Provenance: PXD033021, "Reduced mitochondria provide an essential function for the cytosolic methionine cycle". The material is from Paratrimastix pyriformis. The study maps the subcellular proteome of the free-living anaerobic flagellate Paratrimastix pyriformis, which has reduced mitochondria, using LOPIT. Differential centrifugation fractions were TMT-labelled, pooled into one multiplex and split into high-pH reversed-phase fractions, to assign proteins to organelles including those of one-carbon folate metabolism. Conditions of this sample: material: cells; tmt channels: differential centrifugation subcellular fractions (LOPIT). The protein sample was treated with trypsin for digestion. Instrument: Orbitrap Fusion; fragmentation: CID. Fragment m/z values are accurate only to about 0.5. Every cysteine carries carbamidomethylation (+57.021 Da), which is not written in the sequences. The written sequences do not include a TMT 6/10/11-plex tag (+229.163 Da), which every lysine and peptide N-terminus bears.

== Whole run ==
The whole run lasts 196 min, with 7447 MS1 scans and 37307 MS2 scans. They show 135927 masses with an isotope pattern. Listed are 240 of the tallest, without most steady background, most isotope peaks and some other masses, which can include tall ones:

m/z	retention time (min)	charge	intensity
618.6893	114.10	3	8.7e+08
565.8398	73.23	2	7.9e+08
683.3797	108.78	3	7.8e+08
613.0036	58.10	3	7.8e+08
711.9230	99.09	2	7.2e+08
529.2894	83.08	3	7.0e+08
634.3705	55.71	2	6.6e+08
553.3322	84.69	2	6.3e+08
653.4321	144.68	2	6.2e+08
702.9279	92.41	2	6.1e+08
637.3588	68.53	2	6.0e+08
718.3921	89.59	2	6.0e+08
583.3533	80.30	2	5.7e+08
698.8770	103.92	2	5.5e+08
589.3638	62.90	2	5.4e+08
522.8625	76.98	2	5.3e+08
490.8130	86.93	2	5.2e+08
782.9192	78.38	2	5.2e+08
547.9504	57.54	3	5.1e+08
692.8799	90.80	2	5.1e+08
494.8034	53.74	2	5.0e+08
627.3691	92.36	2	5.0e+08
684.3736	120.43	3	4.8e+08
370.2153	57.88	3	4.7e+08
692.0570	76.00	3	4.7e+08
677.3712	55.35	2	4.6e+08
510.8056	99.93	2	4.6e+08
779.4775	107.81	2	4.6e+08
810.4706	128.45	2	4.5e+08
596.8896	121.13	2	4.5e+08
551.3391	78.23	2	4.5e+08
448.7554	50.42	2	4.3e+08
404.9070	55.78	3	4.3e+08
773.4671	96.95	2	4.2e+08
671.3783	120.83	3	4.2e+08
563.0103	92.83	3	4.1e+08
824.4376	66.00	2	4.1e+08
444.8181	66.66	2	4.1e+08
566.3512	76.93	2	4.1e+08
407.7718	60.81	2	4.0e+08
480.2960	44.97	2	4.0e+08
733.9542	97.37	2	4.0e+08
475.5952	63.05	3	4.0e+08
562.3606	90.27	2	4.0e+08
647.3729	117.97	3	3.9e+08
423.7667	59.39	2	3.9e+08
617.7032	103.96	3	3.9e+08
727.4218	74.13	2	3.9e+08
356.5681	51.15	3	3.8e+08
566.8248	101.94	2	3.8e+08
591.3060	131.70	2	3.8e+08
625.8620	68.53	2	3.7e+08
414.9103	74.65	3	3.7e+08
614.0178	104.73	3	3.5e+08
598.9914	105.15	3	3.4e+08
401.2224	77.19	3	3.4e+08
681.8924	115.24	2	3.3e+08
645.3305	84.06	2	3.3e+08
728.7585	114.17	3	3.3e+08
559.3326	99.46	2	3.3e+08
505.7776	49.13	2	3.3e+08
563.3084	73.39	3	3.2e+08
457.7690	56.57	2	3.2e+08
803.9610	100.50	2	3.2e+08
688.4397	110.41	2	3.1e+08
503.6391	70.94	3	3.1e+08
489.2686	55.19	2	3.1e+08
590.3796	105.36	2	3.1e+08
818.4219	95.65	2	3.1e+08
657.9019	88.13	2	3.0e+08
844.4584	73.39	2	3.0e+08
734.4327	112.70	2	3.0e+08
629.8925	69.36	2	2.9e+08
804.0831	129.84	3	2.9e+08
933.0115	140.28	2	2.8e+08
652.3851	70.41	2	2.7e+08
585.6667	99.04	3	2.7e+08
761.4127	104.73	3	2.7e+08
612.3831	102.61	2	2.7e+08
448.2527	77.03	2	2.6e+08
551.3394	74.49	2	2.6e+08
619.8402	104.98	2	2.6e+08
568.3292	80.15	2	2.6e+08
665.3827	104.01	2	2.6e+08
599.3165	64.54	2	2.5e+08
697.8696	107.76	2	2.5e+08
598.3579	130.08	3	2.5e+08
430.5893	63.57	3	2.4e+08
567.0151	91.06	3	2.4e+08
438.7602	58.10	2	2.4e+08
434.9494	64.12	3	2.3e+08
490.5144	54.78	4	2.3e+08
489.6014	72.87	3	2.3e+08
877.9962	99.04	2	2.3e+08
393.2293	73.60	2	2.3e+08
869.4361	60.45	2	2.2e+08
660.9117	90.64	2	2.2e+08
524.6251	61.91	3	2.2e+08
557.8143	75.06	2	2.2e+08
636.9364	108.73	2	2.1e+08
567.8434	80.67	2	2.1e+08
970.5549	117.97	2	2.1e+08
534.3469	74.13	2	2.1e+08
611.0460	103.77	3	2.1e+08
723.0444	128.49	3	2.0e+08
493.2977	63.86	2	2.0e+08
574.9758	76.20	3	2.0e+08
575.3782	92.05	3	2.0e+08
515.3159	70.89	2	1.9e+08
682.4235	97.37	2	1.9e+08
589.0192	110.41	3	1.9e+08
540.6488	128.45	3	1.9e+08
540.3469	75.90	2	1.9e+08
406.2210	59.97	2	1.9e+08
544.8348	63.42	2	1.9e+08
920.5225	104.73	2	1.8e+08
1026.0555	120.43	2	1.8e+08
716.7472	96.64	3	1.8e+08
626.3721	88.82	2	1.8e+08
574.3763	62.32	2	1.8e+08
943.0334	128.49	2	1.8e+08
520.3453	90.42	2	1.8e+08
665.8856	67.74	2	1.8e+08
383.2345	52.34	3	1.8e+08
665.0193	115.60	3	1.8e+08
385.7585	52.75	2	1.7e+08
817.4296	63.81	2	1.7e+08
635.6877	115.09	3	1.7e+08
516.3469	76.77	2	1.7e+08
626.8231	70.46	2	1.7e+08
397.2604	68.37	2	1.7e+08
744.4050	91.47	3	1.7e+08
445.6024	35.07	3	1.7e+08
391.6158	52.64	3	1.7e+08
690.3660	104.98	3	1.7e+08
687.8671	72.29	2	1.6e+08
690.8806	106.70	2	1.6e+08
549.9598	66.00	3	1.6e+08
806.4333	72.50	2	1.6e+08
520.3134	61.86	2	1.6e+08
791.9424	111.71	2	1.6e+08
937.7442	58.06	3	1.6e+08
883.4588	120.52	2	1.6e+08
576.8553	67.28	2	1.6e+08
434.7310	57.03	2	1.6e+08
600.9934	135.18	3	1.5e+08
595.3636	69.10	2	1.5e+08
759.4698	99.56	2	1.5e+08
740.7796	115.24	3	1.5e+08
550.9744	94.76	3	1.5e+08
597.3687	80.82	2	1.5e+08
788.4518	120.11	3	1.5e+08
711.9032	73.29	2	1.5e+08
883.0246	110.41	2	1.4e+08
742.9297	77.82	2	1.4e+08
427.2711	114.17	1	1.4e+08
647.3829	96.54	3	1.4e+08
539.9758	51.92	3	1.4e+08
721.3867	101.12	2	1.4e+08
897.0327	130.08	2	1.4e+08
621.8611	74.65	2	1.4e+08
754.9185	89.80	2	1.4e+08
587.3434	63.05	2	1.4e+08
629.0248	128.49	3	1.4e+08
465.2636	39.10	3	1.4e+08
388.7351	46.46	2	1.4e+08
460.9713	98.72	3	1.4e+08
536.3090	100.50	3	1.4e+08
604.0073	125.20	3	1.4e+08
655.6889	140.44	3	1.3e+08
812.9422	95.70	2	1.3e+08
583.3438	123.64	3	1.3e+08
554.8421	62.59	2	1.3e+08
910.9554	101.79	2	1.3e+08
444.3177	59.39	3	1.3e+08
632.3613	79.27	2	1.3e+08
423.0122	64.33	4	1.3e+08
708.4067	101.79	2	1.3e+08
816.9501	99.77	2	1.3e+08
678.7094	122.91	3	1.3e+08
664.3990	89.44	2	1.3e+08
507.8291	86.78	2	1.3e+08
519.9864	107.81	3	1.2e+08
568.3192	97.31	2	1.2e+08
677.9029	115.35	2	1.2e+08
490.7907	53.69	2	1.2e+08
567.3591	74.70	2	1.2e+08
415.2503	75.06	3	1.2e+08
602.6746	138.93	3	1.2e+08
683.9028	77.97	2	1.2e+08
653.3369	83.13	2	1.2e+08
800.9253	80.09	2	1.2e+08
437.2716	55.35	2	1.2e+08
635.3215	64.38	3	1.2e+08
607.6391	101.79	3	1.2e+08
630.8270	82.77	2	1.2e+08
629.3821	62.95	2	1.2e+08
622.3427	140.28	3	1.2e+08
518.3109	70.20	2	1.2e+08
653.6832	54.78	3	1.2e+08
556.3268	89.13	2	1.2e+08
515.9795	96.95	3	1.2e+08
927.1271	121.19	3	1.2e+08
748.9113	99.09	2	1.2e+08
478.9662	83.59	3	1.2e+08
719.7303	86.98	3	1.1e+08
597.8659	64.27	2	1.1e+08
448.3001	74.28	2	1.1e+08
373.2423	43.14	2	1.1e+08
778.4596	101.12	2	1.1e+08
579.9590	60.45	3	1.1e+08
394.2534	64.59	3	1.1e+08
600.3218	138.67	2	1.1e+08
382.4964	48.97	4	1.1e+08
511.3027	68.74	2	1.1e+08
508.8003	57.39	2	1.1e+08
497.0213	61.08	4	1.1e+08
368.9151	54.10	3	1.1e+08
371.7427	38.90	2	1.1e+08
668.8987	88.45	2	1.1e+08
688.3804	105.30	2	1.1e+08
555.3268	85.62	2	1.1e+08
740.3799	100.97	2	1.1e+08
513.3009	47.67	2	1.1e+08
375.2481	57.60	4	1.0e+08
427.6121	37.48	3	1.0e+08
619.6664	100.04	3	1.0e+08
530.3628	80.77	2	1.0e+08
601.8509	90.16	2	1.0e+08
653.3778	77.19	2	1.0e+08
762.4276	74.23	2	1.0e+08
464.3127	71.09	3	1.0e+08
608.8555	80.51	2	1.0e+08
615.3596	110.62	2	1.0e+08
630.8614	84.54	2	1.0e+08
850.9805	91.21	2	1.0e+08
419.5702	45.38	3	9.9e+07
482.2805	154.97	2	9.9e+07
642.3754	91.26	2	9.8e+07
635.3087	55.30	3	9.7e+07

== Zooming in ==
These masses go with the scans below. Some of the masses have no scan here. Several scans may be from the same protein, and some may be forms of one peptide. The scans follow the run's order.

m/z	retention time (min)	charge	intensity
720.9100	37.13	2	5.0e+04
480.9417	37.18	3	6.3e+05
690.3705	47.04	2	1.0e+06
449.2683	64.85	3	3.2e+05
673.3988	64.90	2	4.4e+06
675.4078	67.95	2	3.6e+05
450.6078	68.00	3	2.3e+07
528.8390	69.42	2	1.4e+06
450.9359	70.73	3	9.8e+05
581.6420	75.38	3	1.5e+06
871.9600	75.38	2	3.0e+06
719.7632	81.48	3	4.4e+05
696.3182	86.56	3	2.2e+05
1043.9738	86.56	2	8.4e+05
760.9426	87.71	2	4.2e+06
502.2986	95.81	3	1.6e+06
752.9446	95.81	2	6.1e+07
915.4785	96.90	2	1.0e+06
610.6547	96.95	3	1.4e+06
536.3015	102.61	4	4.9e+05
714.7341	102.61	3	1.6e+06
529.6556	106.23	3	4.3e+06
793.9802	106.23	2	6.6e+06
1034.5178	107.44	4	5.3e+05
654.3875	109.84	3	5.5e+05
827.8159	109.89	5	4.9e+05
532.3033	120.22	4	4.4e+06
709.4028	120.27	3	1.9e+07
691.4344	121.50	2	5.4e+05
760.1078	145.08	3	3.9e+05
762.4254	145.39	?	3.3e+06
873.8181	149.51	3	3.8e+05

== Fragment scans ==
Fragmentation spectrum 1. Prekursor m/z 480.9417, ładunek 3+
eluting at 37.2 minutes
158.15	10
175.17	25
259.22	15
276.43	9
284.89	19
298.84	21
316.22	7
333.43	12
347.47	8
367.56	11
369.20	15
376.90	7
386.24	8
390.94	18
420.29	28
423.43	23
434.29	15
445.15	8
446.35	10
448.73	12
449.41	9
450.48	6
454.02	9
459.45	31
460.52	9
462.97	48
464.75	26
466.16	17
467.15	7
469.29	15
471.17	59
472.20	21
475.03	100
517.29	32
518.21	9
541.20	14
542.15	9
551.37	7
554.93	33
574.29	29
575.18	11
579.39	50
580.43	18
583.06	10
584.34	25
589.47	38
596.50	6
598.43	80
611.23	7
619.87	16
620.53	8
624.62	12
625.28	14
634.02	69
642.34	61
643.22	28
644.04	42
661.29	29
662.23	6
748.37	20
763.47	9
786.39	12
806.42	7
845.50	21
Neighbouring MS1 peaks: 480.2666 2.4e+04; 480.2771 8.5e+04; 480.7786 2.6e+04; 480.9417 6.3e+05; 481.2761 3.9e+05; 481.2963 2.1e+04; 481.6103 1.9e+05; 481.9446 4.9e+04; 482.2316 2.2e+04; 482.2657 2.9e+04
Interpreted peaks: 175.17 y1 +R, 420.29 y4 +SSA, 517.29 y5 +P, 259.22 y5++, 574.29 y6 +G, 661.29 y7 +S, 748.37 y8 +S, 845.50 y9 +P, 423.43 y9++, 386.24 b1 +R, 596.50 b3 +PL, 298.84 b3++, 347.47 b4++ +P, 390.94 b5++ +S, 434.29 b6++ +S, 462.97 b7++ +G, 554.93 b9++ +PS, 598.43 b10++ +S, 634.02 b11++ +A, 158.15 y1-NH3, 316.22 y3-NH3, 579.39 b3-NH3, 763.47 b5-NH3, 589.47 b10-H2O++, 475.03 precursor-H2O+++, 518.21 y5 isotope, 575.18 y6 isotope, 580.43 b3-NH3 isotope, 662.23 y7 isotope
Possible sequences:
1) RPLPSSGPSSAR - almost certain, 99%

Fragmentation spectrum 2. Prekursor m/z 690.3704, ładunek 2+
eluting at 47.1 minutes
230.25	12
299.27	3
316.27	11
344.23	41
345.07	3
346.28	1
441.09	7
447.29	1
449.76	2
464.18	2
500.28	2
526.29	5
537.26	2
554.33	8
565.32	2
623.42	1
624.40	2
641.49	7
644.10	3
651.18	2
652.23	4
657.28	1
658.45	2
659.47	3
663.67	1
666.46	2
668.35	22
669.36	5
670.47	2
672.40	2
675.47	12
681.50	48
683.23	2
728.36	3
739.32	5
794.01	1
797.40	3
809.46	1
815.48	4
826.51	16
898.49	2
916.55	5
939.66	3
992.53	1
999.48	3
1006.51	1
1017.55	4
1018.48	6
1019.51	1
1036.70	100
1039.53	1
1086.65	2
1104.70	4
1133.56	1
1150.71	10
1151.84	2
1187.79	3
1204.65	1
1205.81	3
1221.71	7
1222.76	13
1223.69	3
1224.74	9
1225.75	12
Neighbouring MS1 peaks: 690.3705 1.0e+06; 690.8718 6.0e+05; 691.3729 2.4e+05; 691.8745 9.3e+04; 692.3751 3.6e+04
Interpreted peaks: 464.18 y4, 652.23 y6 +ST, 739.32 y7 +S, 826.51 y8 +S, 939.66 y9 +I, 1036.70 y10 +P, 344.23 b1 +N, 554.33 b3 +PI, 641.49 b4 +S, 728.36 b5 +S, 815.48 b6 +S, 916.55 b7 +T, 1017.55 b8 +T, 1104.70 b9 +S, 1205.81 b10 +T, 1018.48 y10-H2O, 797.40 b6-H2O, 898.49 b7-H2O, 999.48 b8-H2O, 1187.79 b10-H2O, 316.27 a1, 526.29 a3, 681.50 precursor-H2O++
Possible sequences:
1) NPISSSTTSTR - almost certain, 99%

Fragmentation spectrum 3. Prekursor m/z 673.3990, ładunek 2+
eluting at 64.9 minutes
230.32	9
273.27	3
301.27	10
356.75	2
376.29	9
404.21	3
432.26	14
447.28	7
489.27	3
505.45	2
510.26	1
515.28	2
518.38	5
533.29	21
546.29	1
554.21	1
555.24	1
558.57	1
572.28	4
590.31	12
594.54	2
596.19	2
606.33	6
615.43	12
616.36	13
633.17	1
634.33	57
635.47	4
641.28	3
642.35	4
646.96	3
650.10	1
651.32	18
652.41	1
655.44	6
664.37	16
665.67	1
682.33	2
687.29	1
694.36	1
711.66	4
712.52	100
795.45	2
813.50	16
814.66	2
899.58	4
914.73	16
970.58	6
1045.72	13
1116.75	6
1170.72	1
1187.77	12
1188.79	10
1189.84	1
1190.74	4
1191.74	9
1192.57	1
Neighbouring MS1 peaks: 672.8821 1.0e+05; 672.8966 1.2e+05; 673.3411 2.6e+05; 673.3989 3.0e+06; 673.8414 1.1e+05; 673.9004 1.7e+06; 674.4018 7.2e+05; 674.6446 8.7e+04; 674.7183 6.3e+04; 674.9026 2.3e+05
Interpreted peaks: 376.29 y1 +K, 447.28 y2 +A, 518.38 y3 +A, 615.43 y4 +P, 712.52 y5 +P, 356.75 y5++, 813.50 y6 +T, 914.73 y7 +T, 1045.72 y8 +M, 301.27 b1 +A, 432.26 b2 +M, 533.29 b3 +T, 634.33 b4 +T, 899.58 b7 +PPA, 970.58 b8 +A, 515.28 b3-H2O, 616.36 b4-H2O, 273.27 a1, 404.21 a2, 505.45 a3, 606.33 a4, 664.37 precursor-H2O++, 635.47 b4 isotope, 814.66 y6 isotope
Possible sequences:
1) AMTTPPAAK - almost certain, 99%

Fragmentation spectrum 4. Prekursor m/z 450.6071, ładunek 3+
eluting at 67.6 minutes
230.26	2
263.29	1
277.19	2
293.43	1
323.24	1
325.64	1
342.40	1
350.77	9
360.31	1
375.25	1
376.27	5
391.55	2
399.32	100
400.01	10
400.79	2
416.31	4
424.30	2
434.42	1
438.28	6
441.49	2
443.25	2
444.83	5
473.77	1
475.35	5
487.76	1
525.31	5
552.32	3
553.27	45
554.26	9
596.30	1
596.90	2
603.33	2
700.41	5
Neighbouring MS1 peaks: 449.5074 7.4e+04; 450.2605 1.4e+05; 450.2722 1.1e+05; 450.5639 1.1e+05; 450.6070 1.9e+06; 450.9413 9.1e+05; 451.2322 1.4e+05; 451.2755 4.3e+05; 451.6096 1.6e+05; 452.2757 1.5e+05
Interpreted peaks: 376.27 y1 +K, 475.35 y2 +V, 603.33 y3 +Q, 700.41 y4 +P, 350.77 y4++, 399.32 y5++ +P, 416.31 b1 +W, 553.27 b2 +H, 438.28 b5++ +PPQ, 525.31 a2, 444.83 precursor-H2O+++, 554.26 b2 isotope
Possible sequences:
1) WHPPQVK - almost certain, 99%

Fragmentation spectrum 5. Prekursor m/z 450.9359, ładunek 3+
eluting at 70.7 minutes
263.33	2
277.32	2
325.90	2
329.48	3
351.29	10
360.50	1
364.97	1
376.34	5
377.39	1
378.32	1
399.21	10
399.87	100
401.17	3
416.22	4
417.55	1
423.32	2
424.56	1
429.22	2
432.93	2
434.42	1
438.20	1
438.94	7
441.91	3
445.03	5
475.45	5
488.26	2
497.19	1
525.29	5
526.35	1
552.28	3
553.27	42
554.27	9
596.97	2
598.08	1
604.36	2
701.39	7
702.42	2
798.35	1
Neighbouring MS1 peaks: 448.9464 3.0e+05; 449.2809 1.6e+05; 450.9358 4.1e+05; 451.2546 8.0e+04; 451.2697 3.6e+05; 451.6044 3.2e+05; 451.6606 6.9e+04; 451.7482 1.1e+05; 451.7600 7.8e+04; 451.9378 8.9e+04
Relative to scan 4, this peptide measures about 0.99 Da heavier. Shared peaks include that scan's b1, b2, y1 and y2.
Interpreted peaks: 376.34 y1 +K, 475.45 y2 +V, 604.36 y3 +Q[Deamidated], 701.39 y4 +P, 351.29 y4++, 399.87 y5++ +P, 416.22 b1 +W, 553.27 b2 +H, 438.94 b5++ +PPQ[Deamidated], 525.29 a2, 445.03 precursor-H2O+++, 377.39 y1 isotope, 554.27 b2 isotope, 702.42 y4 isotope
Possible sequences:
1) WHPPQ[Deamidated]VK - almost certain, 98%

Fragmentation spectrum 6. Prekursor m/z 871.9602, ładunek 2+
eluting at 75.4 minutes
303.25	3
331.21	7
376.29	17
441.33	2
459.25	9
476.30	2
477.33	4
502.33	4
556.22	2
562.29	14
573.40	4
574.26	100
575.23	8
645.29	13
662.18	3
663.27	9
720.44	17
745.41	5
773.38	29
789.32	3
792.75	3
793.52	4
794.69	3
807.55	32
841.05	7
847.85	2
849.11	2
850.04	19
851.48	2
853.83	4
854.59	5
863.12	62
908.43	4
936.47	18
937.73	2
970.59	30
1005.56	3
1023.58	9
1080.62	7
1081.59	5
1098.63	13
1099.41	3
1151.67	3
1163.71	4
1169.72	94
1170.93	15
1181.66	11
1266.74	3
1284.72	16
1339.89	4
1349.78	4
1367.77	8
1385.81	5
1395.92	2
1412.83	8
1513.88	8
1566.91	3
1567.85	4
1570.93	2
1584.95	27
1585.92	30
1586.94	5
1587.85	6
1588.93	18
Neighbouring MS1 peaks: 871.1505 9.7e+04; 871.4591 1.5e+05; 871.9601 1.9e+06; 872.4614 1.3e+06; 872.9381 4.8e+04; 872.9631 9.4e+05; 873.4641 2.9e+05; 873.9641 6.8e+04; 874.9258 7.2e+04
Interpreted peaks: 376.29 y1 +K, 562.29 y2 +W, 663.27 y3 +T, 720.44 y4 +G, 807.55 y5 +S, 970.59 y6 +Y, 1098.63 y7 +Q, 1169.72 y8 +A, 1284.72 y9 +D, 1412.83 y10 +Q, 331.21 b1 +T, 459.25 b2 +Q, 574.26 b3 +D, 645.29 b4 +A, 773.38 b5 +Q, 936.47 b6 +Y, 1023.58 b7 +S, 1181.66 b9 +GT, 1367.77 b10 +W, 1151.67 y8-H2O, 1266.74 y9-H2O, 441.33 b2-H2O, 556.22 b3-H2O, 1005.56 b7-H2O, 1163.71 b9-H2O, 1349.78 b10-H2O, 303.25 a1, 745.41 a5, 908.43 a6, 863.12 precursor-H2O++, 575.23 b3 isotope
Possible sequences:
1) TQDAQYSGTWK - almost certain, 99%

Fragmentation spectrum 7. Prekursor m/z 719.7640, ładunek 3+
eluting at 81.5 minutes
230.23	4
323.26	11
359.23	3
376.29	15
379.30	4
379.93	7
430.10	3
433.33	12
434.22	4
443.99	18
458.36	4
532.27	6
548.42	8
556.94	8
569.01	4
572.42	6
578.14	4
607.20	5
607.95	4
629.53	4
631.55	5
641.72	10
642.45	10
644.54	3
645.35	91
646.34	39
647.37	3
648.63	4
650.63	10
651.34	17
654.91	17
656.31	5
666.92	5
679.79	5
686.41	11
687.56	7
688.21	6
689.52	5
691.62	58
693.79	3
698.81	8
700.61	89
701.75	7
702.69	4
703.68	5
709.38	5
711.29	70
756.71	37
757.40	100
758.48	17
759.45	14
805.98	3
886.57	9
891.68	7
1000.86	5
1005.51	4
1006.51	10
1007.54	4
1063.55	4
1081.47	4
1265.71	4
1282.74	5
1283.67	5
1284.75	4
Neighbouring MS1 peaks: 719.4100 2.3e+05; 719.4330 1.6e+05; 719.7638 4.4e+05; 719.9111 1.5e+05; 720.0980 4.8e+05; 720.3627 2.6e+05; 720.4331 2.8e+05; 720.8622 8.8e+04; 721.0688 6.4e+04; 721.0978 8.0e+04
Interpreted peaks: 376.29 y1 +K, 548.42 y3 +GD, 645.35 y4 +P, 323.26 y4++, 758.48 y5 +I, 686.41 b2 +KV, 379.30 b3++ +A, 886.57 b4 +E, 443.99 b4++, 556.94 b6++ +PE, 651.34 b8++ +TS, 700.61 b9++ +V, 756.71 b10++ +I, 891.68 b13++ +PGD, 359.23 y1-NH3, 1282.74 b8-H2O, 641.72 b8-H2O++, 691.62 b9-H2O++, 646.34 y4 isotope
Possible sequences:
1) KVAEPETSVIPGDK - almost certain, 99%

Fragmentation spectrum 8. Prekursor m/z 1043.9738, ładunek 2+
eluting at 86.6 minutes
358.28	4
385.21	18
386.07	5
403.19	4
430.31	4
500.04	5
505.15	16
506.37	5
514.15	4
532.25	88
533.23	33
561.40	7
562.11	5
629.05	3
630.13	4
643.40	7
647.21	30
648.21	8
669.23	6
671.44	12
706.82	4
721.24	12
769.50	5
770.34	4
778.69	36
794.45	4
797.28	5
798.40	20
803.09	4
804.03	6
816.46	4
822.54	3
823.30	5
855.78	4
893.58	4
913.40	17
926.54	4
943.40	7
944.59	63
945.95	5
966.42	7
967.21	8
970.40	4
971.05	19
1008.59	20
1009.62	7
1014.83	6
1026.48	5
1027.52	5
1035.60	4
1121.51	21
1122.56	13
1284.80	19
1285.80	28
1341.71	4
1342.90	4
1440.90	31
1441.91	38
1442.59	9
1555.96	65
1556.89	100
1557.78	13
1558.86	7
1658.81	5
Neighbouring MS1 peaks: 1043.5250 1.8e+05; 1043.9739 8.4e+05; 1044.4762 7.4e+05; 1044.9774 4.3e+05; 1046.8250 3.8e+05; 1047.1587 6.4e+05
Interpreted peaks: 532.25 y5, 647.21 y6 +D, 966.42 y9 +YGV, 430.31 b2 +AE, 822.54 b6, 893.58 b7 +A, 1008.59 b8 +D, 1121.51 b9 +I, 1284.80 b10 +Y, 1341.71 b11 +G, 671.44 b11++, 1440.90 b12 +V, 721.24 b12++, 1555.96 b13 +D, 778.69 b13++, 913.40 b16++ +PGD, 514.15 y5-H2O, 794.45 a6, 533.23 y5 isotope, 648.21 y6 isotope, 1009.62 b8 isotope, 1122.56 b9 isotope
Possible sequences:
1) AEPASHADIYGVDPGDDE - almost certain, 99%

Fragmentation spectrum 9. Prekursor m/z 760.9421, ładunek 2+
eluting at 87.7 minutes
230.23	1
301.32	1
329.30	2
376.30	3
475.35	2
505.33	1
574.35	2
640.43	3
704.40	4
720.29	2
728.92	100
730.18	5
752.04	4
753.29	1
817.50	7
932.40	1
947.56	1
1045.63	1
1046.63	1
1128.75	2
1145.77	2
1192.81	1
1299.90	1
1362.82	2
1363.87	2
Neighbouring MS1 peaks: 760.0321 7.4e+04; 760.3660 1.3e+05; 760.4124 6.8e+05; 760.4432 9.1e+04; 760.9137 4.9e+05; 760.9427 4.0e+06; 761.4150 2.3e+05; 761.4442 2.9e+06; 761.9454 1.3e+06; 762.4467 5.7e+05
Interpreted peaks: 376.30 y1 +K, 475.35 y2 +V, 574.35 y3 +V, 817.50 y5 +NE, 329.30 b1 +V, 704.40 b4 +M[Oxidation]ID, 947.56 b6 +NE, 1046.63 b7 +V, 1145.77 b8 +V, 1128.75 b8-NH3, 752.04 precursor-H2O++
Possible sequences:
1) VM[Oxidation]IDNEVVK - almost certain, 99%

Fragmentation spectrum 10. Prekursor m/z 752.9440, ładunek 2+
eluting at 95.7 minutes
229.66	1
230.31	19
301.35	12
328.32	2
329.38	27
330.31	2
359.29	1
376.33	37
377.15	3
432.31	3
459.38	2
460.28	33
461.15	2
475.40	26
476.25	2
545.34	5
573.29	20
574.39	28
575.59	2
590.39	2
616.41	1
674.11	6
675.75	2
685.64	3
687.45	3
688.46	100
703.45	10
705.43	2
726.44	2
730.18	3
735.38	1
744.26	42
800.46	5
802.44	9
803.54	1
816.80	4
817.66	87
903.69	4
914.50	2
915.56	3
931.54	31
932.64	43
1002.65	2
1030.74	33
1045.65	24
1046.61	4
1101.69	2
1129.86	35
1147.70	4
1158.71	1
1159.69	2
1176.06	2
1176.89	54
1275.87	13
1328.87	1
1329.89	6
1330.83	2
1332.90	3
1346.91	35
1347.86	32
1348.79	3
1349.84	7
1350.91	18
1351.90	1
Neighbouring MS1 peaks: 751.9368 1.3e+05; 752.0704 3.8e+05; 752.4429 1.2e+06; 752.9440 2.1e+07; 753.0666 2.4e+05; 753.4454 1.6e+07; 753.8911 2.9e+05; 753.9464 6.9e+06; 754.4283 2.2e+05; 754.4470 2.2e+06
Compared with scan 9, this peptide measures about 16.00 Da lighter. Shared peaks include scan 9's b1, y1, y2, y3 and y5. Moved by the same mass: that scan's b4 to 688.46, b6 to 931.54, b7 to 1030.74, b8 to 1129.86.
Interpreted peaks: 376.33 y1 +K, 475.40 y2 +V, 574.39 y3 +V, 703.45 y4 +E, 817.66 y5 +N, 932.64 y6 +D, 1045.65 y7 +I, 1176.89 y8 +M, 329.38 b1 +V, 460.28 b2 +M, 573.29 b3 +I, 688.46 b4 +D, 802.44 b5 +N, 931.54 b6 +E, 1030.74 b7 +V, 1129.86 b8 +V, 685.64 y4-H2O, 800.46 y5-NH3, 915.56 y6-NH3, 301.35 a1, 432.31 a2, 545.34 a3, 1002.65 a7, 744.26 precursor-H2O++, 377.15 y1 isotope, 461.15 b2 isotope, 476.25 y2 isotope, 803.54 b5 isotope, 1046.61 y7 isotope
Possible sequences:
1) VMIDNEVVK - almost certain, 99%

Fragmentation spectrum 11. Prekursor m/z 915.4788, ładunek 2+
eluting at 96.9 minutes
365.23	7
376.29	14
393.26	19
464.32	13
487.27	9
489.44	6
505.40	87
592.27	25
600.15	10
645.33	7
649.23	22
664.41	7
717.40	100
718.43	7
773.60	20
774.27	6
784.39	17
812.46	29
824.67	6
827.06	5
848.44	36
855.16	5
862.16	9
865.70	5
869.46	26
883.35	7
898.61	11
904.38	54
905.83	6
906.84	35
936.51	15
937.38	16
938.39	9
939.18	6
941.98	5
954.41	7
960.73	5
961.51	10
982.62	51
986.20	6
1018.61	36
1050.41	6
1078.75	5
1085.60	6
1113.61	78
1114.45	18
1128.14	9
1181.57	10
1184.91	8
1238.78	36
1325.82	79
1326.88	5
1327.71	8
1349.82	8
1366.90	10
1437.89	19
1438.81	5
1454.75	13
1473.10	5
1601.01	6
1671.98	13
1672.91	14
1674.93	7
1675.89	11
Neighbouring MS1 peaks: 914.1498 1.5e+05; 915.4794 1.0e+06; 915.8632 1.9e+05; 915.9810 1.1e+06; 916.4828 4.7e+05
Interpreted peaks: 376.29 y1 +K, 505.40 y2 +E, 717.40 y4 +PD, 848.44 y5 +M, 961.51 y6 +L, 1018.61 y7 +G, 1181.57 y8 +Y, 1238.78 y9 +G, 1366.90 y10 +Q, 1437.89 y11 +A, 393.26 b1 +Y, 464.32 b2 +A, 592.27 b3 +Q, 649.23 b4 +G, 812.46 b5 +Y, 869.46 b6 +G, 982.62 b7 +L, 1113.61 b8 +M, 1325.82 b10 +PD, 1454.75 b11 +E, 487.27 y2-H2O, 1349.82 y10-NH3, 365.23 a1, 784.39 a5, 1085.60 a8, 906.84 precursor-H2O++, 718.43 y4 isotope, 1114.45 b8 isotope, 1326.88 b10 isotope, 1438.81 y11 isotope
Possible sequences:
1) YAQGYGLMPDEK - almost certain, 99%

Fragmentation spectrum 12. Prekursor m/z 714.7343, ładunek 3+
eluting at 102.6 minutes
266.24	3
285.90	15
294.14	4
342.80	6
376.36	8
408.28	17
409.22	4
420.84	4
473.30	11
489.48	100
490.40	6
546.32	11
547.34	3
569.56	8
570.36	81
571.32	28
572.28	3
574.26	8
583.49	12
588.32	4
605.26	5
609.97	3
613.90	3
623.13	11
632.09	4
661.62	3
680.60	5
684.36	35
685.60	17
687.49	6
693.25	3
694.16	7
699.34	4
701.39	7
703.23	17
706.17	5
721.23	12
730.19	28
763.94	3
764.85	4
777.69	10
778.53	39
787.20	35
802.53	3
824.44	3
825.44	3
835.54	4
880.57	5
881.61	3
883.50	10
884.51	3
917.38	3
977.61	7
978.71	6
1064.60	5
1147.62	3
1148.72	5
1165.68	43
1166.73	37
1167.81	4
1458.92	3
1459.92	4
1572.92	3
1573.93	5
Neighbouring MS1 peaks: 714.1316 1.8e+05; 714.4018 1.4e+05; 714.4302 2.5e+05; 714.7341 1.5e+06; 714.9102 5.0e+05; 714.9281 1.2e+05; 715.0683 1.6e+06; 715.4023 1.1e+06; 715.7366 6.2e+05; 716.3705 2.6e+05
Interpreted peaks: 376.36 y1 +K, 473.30 y2 +P, 570.36 y3 +P, 285.90 y3++, 684.36 y4 +N, 342.80 y4++, 880.57 y6 +PV, 977.61 y7 +P, 489.48 y7++, 588.32 b4, 701.39 b5 +L, 802.53 b6 +T, 917.38 b7 +D, 1064.60 b8 +M[Oxidation], 1165.68 b9 +T, 583.49 b9++, 730.19 b12++ +PPV, 1572.92 b13 +N, 787.20 b13++, 835.54 b14++ +P, 1147.62 b9-H2O, 574.26 b9-H2O++, 623.13 b10-H2O++, 721.23 y11++ or b12-H2O++, 777.69 y12++ or b13-H2O++, 571.32 y3 isotope, 881.61 y6 isotope, 1166.73 b9 isotope
Possible sequences:
1) TGSLLTDM[Oxidation]TPPVNPPK - almost certain, 99%

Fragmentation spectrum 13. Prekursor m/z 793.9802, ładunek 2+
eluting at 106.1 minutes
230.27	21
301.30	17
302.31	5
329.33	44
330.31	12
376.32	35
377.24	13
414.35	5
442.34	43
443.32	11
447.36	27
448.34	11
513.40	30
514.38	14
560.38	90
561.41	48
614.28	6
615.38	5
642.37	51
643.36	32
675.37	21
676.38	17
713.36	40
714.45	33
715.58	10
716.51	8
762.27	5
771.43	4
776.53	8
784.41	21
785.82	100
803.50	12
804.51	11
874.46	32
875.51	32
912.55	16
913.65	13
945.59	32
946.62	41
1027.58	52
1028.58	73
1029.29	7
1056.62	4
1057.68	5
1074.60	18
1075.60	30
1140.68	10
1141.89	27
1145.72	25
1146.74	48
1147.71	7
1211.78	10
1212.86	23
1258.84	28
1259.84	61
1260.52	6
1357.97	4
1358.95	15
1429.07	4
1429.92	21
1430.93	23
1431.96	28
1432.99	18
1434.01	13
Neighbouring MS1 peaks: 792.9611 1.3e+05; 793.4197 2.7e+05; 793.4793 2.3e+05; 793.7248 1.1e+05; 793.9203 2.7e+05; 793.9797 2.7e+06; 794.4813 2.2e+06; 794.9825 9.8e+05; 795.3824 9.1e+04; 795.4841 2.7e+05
Interpreted peaks: 376.32 y1 +K, 447.36 y2 +A, 560.38 y3 +L, 675.37 y4 +D, 803.50 y5 +Q, 874.46 y6 +A, 945.59 y7 +A, 1074.60 y8 +E, 1145.72 y9 +A, 1258.84 y10 +I, 329.33 b1 +V, 442.34 b2 +I, 513.40 b3 +A, 642.37 b4 +E, 713.36 b5 +A, 784.41 b6 +A, 912.55 b7 +Q, 1027.58 b8 +D, 1140.68 b9 +L, 1211.78 b10 +A, 1056.62 y8-H2O, 1057.68 y8-NH3, 301.30 a1, 414.35 a2, 785.82 precursor-NH3++, 377.24 y1 isotope, 443.32 b2 isotope, 448.34 y2 isotope, 514.38 b3 isotope
Possible sequences:
1) VIAEAAQDLAK - almost certain, 99%

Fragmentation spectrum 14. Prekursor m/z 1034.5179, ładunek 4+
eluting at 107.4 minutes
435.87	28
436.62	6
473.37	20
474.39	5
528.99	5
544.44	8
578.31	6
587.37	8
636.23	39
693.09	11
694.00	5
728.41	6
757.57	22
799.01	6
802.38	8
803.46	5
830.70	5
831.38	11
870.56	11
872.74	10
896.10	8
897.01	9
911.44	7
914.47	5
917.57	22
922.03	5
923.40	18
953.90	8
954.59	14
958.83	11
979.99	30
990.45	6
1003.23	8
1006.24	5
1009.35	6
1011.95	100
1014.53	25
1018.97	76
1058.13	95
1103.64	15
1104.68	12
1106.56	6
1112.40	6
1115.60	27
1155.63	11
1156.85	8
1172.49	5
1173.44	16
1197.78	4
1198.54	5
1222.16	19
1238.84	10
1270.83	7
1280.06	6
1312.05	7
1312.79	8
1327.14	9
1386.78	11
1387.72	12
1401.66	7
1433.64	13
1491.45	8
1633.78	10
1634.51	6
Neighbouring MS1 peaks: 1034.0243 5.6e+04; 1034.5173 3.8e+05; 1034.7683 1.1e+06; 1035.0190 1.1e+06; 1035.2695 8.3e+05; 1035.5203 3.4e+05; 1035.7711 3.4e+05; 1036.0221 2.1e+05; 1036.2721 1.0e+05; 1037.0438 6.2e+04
Interpreted peaks: 473.37 y2 +PK, 544.44 y3 +A, 802.38 y5 +EE, 917.57 y6 +D, 1103.64 y7 +W, 1386.78 y10 +PAD, 872.74 y11++ +K, 958.83 y13++ +AT, 1009.35 y14++ +T, 1433.64 y21++, 587.37 b1 +K, 870.56 b4 +PAD, 435.87 b4++, 528.99 b5++ +W, 578.31 b6++ +V, 1270.83 b7 +D, 636.23 b7++, 693.09 b8++ +N, 757.57 b9++ +E, 1011.95 b21+++ or b13++, 474.39 y2 isotope, 803.46 y5 isotope, 1104.68 y7 isotope, 1387.72 y10 isotope
Possible sequences:
1) KPADWVDNEM[Oxidation]MDDPTATKPADWDEEAPK - more likely than not, 70%
2) KPADWVDNEMM[Oxidation]DDPTATKPADWDEEAPK - less likely, 30%

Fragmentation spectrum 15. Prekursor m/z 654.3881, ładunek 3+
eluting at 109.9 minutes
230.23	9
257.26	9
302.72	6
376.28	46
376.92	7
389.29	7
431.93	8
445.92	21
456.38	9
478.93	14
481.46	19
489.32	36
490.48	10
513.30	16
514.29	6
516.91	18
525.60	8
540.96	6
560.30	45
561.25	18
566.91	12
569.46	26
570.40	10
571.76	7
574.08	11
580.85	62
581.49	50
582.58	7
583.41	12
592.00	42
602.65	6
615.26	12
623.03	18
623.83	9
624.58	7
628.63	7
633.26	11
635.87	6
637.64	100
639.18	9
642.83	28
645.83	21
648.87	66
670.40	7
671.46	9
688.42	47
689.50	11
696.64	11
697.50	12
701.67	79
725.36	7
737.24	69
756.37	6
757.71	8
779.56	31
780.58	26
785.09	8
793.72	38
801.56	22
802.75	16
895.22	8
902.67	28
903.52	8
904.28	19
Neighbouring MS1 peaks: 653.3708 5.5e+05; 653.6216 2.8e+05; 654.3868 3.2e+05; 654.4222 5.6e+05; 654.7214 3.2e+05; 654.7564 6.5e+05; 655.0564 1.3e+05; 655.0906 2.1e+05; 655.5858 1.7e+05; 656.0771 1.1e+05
Interpreted peaks: 376.28 y1 +K, 513.30 y2 +H, 257.26 y2++, 756.37 y4 +NE, 478.93 y6++ +AE, 592.00 y8++ +PE, 456.38 b2 +LL, 569.46 b3 +I, 779.56 b5 +PI, 793.72 b12++, 514.29 y2 isotope, 570.40 b3 isotope
Possible sequences:
1) LLIPIPEAENEHK - highly likely, 85%

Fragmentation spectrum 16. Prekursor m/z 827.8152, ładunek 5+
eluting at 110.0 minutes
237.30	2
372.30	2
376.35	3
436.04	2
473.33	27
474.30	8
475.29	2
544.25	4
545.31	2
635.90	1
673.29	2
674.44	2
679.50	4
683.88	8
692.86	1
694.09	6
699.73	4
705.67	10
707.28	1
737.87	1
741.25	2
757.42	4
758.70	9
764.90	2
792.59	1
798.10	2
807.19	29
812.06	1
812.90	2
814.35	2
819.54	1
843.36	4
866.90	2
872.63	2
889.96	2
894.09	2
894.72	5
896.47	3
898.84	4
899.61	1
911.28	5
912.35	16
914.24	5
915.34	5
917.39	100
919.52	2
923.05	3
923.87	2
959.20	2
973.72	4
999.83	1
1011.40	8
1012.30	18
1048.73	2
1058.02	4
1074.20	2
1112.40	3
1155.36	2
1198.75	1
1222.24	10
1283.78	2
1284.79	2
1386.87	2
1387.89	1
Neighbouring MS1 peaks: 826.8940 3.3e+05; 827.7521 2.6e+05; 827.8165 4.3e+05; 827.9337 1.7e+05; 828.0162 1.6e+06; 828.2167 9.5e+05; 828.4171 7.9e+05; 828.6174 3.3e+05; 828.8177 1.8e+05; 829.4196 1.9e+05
Interpreted peaks: 376.35 y1 +K, 473.33 y2 +P, 237.30 y2++, 544.25 y3 +A, 673.29 y4 +E, 917.39 y6 +DE, 923.05 y12++, 705.67 y15+++ +PTA, 757.42 b9++, 896.47 b11++ +MM[Oxidation], 474.30 y2 isotope, 545.31 y3 isotope
Possible sequences:
1) KPADWVDNEMM[Oxidation]DDPTATKPADWDEEAPK - about even, 60%
2) KPADWVDNEM[Oxidation]MDDPTATKPADWDEEAPK - about even, 40%

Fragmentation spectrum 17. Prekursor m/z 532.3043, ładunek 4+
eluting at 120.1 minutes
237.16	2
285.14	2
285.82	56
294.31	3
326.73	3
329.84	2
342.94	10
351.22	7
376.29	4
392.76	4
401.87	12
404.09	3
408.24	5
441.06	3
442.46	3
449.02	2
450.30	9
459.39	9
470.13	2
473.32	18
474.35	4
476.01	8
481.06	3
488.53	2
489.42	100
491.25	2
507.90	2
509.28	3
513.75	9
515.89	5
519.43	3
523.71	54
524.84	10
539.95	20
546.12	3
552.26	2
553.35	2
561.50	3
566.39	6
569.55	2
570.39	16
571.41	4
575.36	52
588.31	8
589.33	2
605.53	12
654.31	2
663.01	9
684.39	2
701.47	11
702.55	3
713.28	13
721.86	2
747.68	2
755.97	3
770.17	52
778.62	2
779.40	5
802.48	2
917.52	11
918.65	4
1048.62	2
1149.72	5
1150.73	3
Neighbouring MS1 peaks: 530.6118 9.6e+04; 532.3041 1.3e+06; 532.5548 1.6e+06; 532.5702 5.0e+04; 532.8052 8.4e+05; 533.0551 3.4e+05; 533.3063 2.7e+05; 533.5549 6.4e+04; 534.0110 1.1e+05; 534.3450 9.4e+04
Compared with scan 12, the neutral mass is about 15.99 Da lighter. Shared peaks include that scan's b7, y1, y2, y3, y3++, y4, y4++ and y7++. Shifted by that mass, divided by the ion's charge: that scan's b8 to 1048.62, b9 to 1149.72, b9++ to 575.36, b12++ to 721.86.
Interpreted peaks: 376.29 y1 +K, 473.32 y2 +P, 237.16 y2++, 570.39 y3 +P, 285.82 y3++, 684.39 y4 +N, 342.94 y4++, 489.42 y7++ +PPV, 539.95 y8++ +T, 605.53 y9++ +M, 663.01 y10++ +D, 770.17 y12++ +LT, 588.31 b4, 701.47 b5 +L, 802.48 b6 +T, 401.87 b6++, 917.52 b7 +D, 459.39 b7++, 1048.62 b8 +M, 1149.72 b9 +T, 575.36 b9++, 721.86 b12++ +PPV, 515.89 b8-H2O++, 566.39 b9-H2O++, 713.28 y11++ or b12-H2O++, 474.35 y2 isotope, 571.41 y3 isotope, 589.33 b4 isotope, 702.55 b5 isotope, 918.65 b7 isotope, 1150.73 b9 isotope
Possible sequences:
1) TGSLLTDMTPPVNPPK - almost certain, 99%

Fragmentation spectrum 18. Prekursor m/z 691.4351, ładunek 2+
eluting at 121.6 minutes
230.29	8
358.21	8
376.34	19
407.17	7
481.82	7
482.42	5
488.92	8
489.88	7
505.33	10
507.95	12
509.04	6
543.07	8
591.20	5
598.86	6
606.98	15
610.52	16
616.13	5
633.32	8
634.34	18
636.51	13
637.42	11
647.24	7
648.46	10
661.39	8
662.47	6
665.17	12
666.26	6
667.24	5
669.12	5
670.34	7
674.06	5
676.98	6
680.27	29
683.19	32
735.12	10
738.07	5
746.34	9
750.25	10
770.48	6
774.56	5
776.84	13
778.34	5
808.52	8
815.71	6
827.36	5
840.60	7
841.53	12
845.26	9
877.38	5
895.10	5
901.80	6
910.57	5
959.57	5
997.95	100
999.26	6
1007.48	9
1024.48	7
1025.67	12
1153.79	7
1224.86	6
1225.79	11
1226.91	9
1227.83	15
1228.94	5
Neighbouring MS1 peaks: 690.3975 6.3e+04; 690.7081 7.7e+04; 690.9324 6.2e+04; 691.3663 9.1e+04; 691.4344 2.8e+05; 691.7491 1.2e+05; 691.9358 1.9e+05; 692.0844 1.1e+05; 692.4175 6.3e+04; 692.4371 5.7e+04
Interpreted peaks: 376.34 y1 +K, 636.51 y3 +FL, 505.33 b2 +QF, 633.32 b3 +Q, 746.34 b4 +L
Possible sequences:
1) QFQLFLK - more likely than not, 80%

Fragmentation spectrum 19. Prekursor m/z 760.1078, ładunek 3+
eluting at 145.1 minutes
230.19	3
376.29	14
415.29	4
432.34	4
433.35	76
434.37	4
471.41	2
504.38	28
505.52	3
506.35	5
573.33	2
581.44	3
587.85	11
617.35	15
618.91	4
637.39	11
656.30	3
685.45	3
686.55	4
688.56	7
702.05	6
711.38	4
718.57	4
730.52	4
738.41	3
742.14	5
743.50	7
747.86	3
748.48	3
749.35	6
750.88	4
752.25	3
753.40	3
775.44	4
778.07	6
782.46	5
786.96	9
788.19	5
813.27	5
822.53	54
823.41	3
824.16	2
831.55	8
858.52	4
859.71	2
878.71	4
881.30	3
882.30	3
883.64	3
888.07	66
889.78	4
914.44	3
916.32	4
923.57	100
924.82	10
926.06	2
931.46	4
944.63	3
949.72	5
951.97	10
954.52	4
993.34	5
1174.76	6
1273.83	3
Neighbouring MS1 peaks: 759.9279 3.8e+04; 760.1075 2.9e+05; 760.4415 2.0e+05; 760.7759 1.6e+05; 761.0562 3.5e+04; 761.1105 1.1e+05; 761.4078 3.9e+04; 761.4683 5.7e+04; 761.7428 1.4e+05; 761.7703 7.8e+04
Interpreted peaks: 376.29 y1 +K, 433.35 y2 +G, 504.38 y3 +A, 617.35 y4 +L, 688.56 y5 +A, 775.44 y6 +S, 506.35 b9++, 1174.76 b10 +Y, 587.85 b10++, 1273.83 b11 +V, 637.39 b11++, 702.05 b12++ +E, 831.55 b15++ +TSA, 888.07 b16++ +L, 923.57 b17++ +A, 951.97 b18++ +G, 415.29 y2-H2O, 743.50 b13-H2O++, 786.96 b14-H2O++, 822.53 b15-H2O++, 685.45 a5, 434.37 y2 isotope, 505.52 y3 isotope
Possible sequences:
1) LVAAEGLAGYVETSALAGK - almost certain, 99%

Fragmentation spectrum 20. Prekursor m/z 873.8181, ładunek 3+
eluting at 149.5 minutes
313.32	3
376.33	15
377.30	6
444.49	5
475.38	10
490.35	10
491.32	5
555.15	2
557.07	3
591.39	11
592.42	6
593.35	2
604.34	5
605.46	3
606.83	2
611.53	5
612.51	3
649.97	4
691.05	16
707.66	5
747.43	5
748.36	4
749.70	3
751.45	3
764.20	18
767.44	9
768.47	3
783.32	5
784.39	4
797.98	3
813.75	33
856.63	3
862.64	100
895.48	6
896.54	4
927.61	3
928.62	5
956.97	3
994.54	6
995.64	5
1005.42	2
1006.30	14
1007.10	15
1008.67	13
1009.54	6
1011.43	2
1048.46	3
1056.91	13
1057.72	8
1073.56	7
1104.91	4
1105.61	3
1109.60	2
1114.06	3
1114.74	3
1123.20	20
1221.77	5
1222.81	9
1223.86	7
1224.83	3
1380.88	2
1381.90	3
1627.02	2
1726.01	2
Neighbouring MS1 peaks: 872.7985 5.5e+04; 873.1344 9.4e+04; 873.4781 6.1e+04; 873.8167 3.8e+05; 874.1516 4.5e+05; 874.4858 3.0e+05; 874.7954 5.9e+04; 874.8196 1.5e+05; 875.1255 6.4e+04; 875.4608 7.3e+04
Interpreted peaks: 376.33 y1 +K, 475.38 y2 +V, 604.34 y3 +E, 767.44 y4 +Y, 895.48 y5 +Q, 994.54 y6 +V, 751.45 b5, 649.97 b10++, 764.20 b12++ +DL, 813.75 b13++ +V, 1008.67 b16++ +VQY, 862.64 b14++ or b6-H2O, 768.47 y4 isotope, 896.54 y5 isotope
Possible sequences:
1) ITPPIEMTDADLVVQYEVK - almost certain, 99%

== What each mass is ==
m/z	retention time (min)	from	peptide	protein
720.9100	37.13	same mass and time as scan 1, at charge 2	RPLPSSGPSSAR	Uncharacterized protein (A0ABQ8UFN7)
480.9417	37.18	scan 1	RPLPSSGPSSAR	Uncharacterized protein (A0ABQ8UFN7)
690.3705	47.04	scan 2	NPISSSTTSTR	Uncharacterized protein (A0ABQ8UFN7)
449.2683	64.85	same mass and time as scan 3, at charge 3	AMTTPPAAK	Calnexin (A0ABQ8UVM9)
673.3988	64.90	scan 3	AMTTPPAAK	Calnexin (A0ABQ8UVM9)
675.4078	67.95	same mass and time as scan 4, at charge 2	WHPPQVK	Calnexin (A0ABQ8UVM9)
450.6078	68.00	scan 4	WHPPQVK	Calnexin (A0ABQ8UVM9)
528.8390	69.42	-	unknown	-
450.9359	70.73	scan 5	WHPPQ[Deamidated]VK	Calnexin (A0ABQ8UVM9)
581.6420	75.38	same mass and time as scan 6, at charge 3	TQDAQYSGTWK	Calnexin (A0ABQ8UVM9)
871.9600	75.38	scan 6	TQDAQYSGTWK	Calnexin (A0ABQ8UVM9)
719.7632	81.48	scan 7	KVAEPETSVIPGDK	Calnexin (A0ABQ8UVM9)
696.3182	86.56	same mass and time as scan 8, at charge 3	AEPASHADIYGVDPGDDE	Branchpoint-bridging protein (A0ABQ8UMD6)
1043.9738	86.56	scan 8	AEPASHADIYGVDPGDDE	Branchpoint-bridging protein (A0ABQ8UMD6)
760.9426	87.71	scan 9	VM[Oxidation]IDNEVVK	Calnexin (A0ABQ8UVM9)
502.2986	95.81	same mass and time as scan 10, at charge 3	VMIDNEVVK	Calnexin (A0ABQ8UVM9)
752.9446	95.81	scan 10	VMIDNEVVK	Calnexin (A0ABQ8UVM9)
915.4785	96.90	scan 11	YAQGYGLMPDEK	Calnexin (A0ABQ8UVM9)
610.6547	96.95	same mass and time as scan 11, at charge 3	YAQGYGLMPDEK	Calnexin (A0ABQ8UVM9)
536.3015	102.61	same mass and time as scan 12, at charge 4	TGSLLTDM[Oxidation]TPPVNPPK	Calnexin (A0ABQ8UVM9)
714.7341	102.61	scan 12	TGSLLTDM[Oxidation]TPPVNPPK	Calnexin (A0ABQ8UVM9)
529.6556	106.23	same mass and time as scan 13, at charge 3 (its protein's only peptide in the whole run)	VIAEAAQDLAK	Clathrin light chain (A0ABQ8UPM2) (rests on one peptide)
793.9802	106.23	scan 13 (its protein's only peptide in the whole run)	VIAEAAQDLAK	Clathrin light chain (A0ABQ8UPM2) (rests on one peptide)
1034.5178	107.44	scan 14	KPADWVDNEM[Oxidation]MDDPTATKPADWDEEAPK (site uncertain)	Calnexin (A0ABQ8UVM9)
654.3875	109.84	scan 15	LLIPIPEAENEHK	Branchpoint-bridging protein (A0ABQ8UMD6)
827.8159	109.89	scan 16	KPADWVDNEMM[Oxidation]DDPTATKPADWDEEAPK (site uncertain)	Calnexin (A0ABQ8UVM9)
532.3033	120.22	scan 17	TGSLLTDMTPPVNPPK	Calnexin (A0ABQ8UVM9)
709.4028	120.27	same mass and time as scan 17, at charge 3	TGSLLTDMTPPVNPPK	Calnexin (A0ABQ8UVM9)
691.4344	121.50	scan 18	QFQLFLK (uncertain)	Rho family protein (A0ABQ8UEY7), if the peptide is right
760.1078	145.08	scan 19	LVAAEGLAGYVETSALAGK	Rho family protein (A0ABQ8UEY7)
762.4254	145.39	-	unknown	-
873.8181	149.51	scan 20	ITPPIEMTDADLVVQYEVK	Calnexin (A0ABQ8UVM9)

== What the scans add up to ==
- Scans 1 and 2: 2 peptides of Uncharacterized protein (PAPYR_6947, A0ABQ8UFN7). These scans cover residues 614-636 of its 1057 residues.
- Scans 3, 4, 5, 6, 7, 9, 10, 11, 12, 14, 16, 17 and 20: 9 peptides of Calnexin (PAPYR_413, A0ABQ8UVM9). These scans cover residues 408-419, 484-507, 524-542, 608-616, 636-660, 669-696 and 768-774 of its 1013 residues.
- Scans 8 and 15: 2 peptides of Branchpoint-bridging protein (PAPYR_5399, A0ABQ8UMD6). These scans cover residues 230-242 and 465-482 of its 482 residues.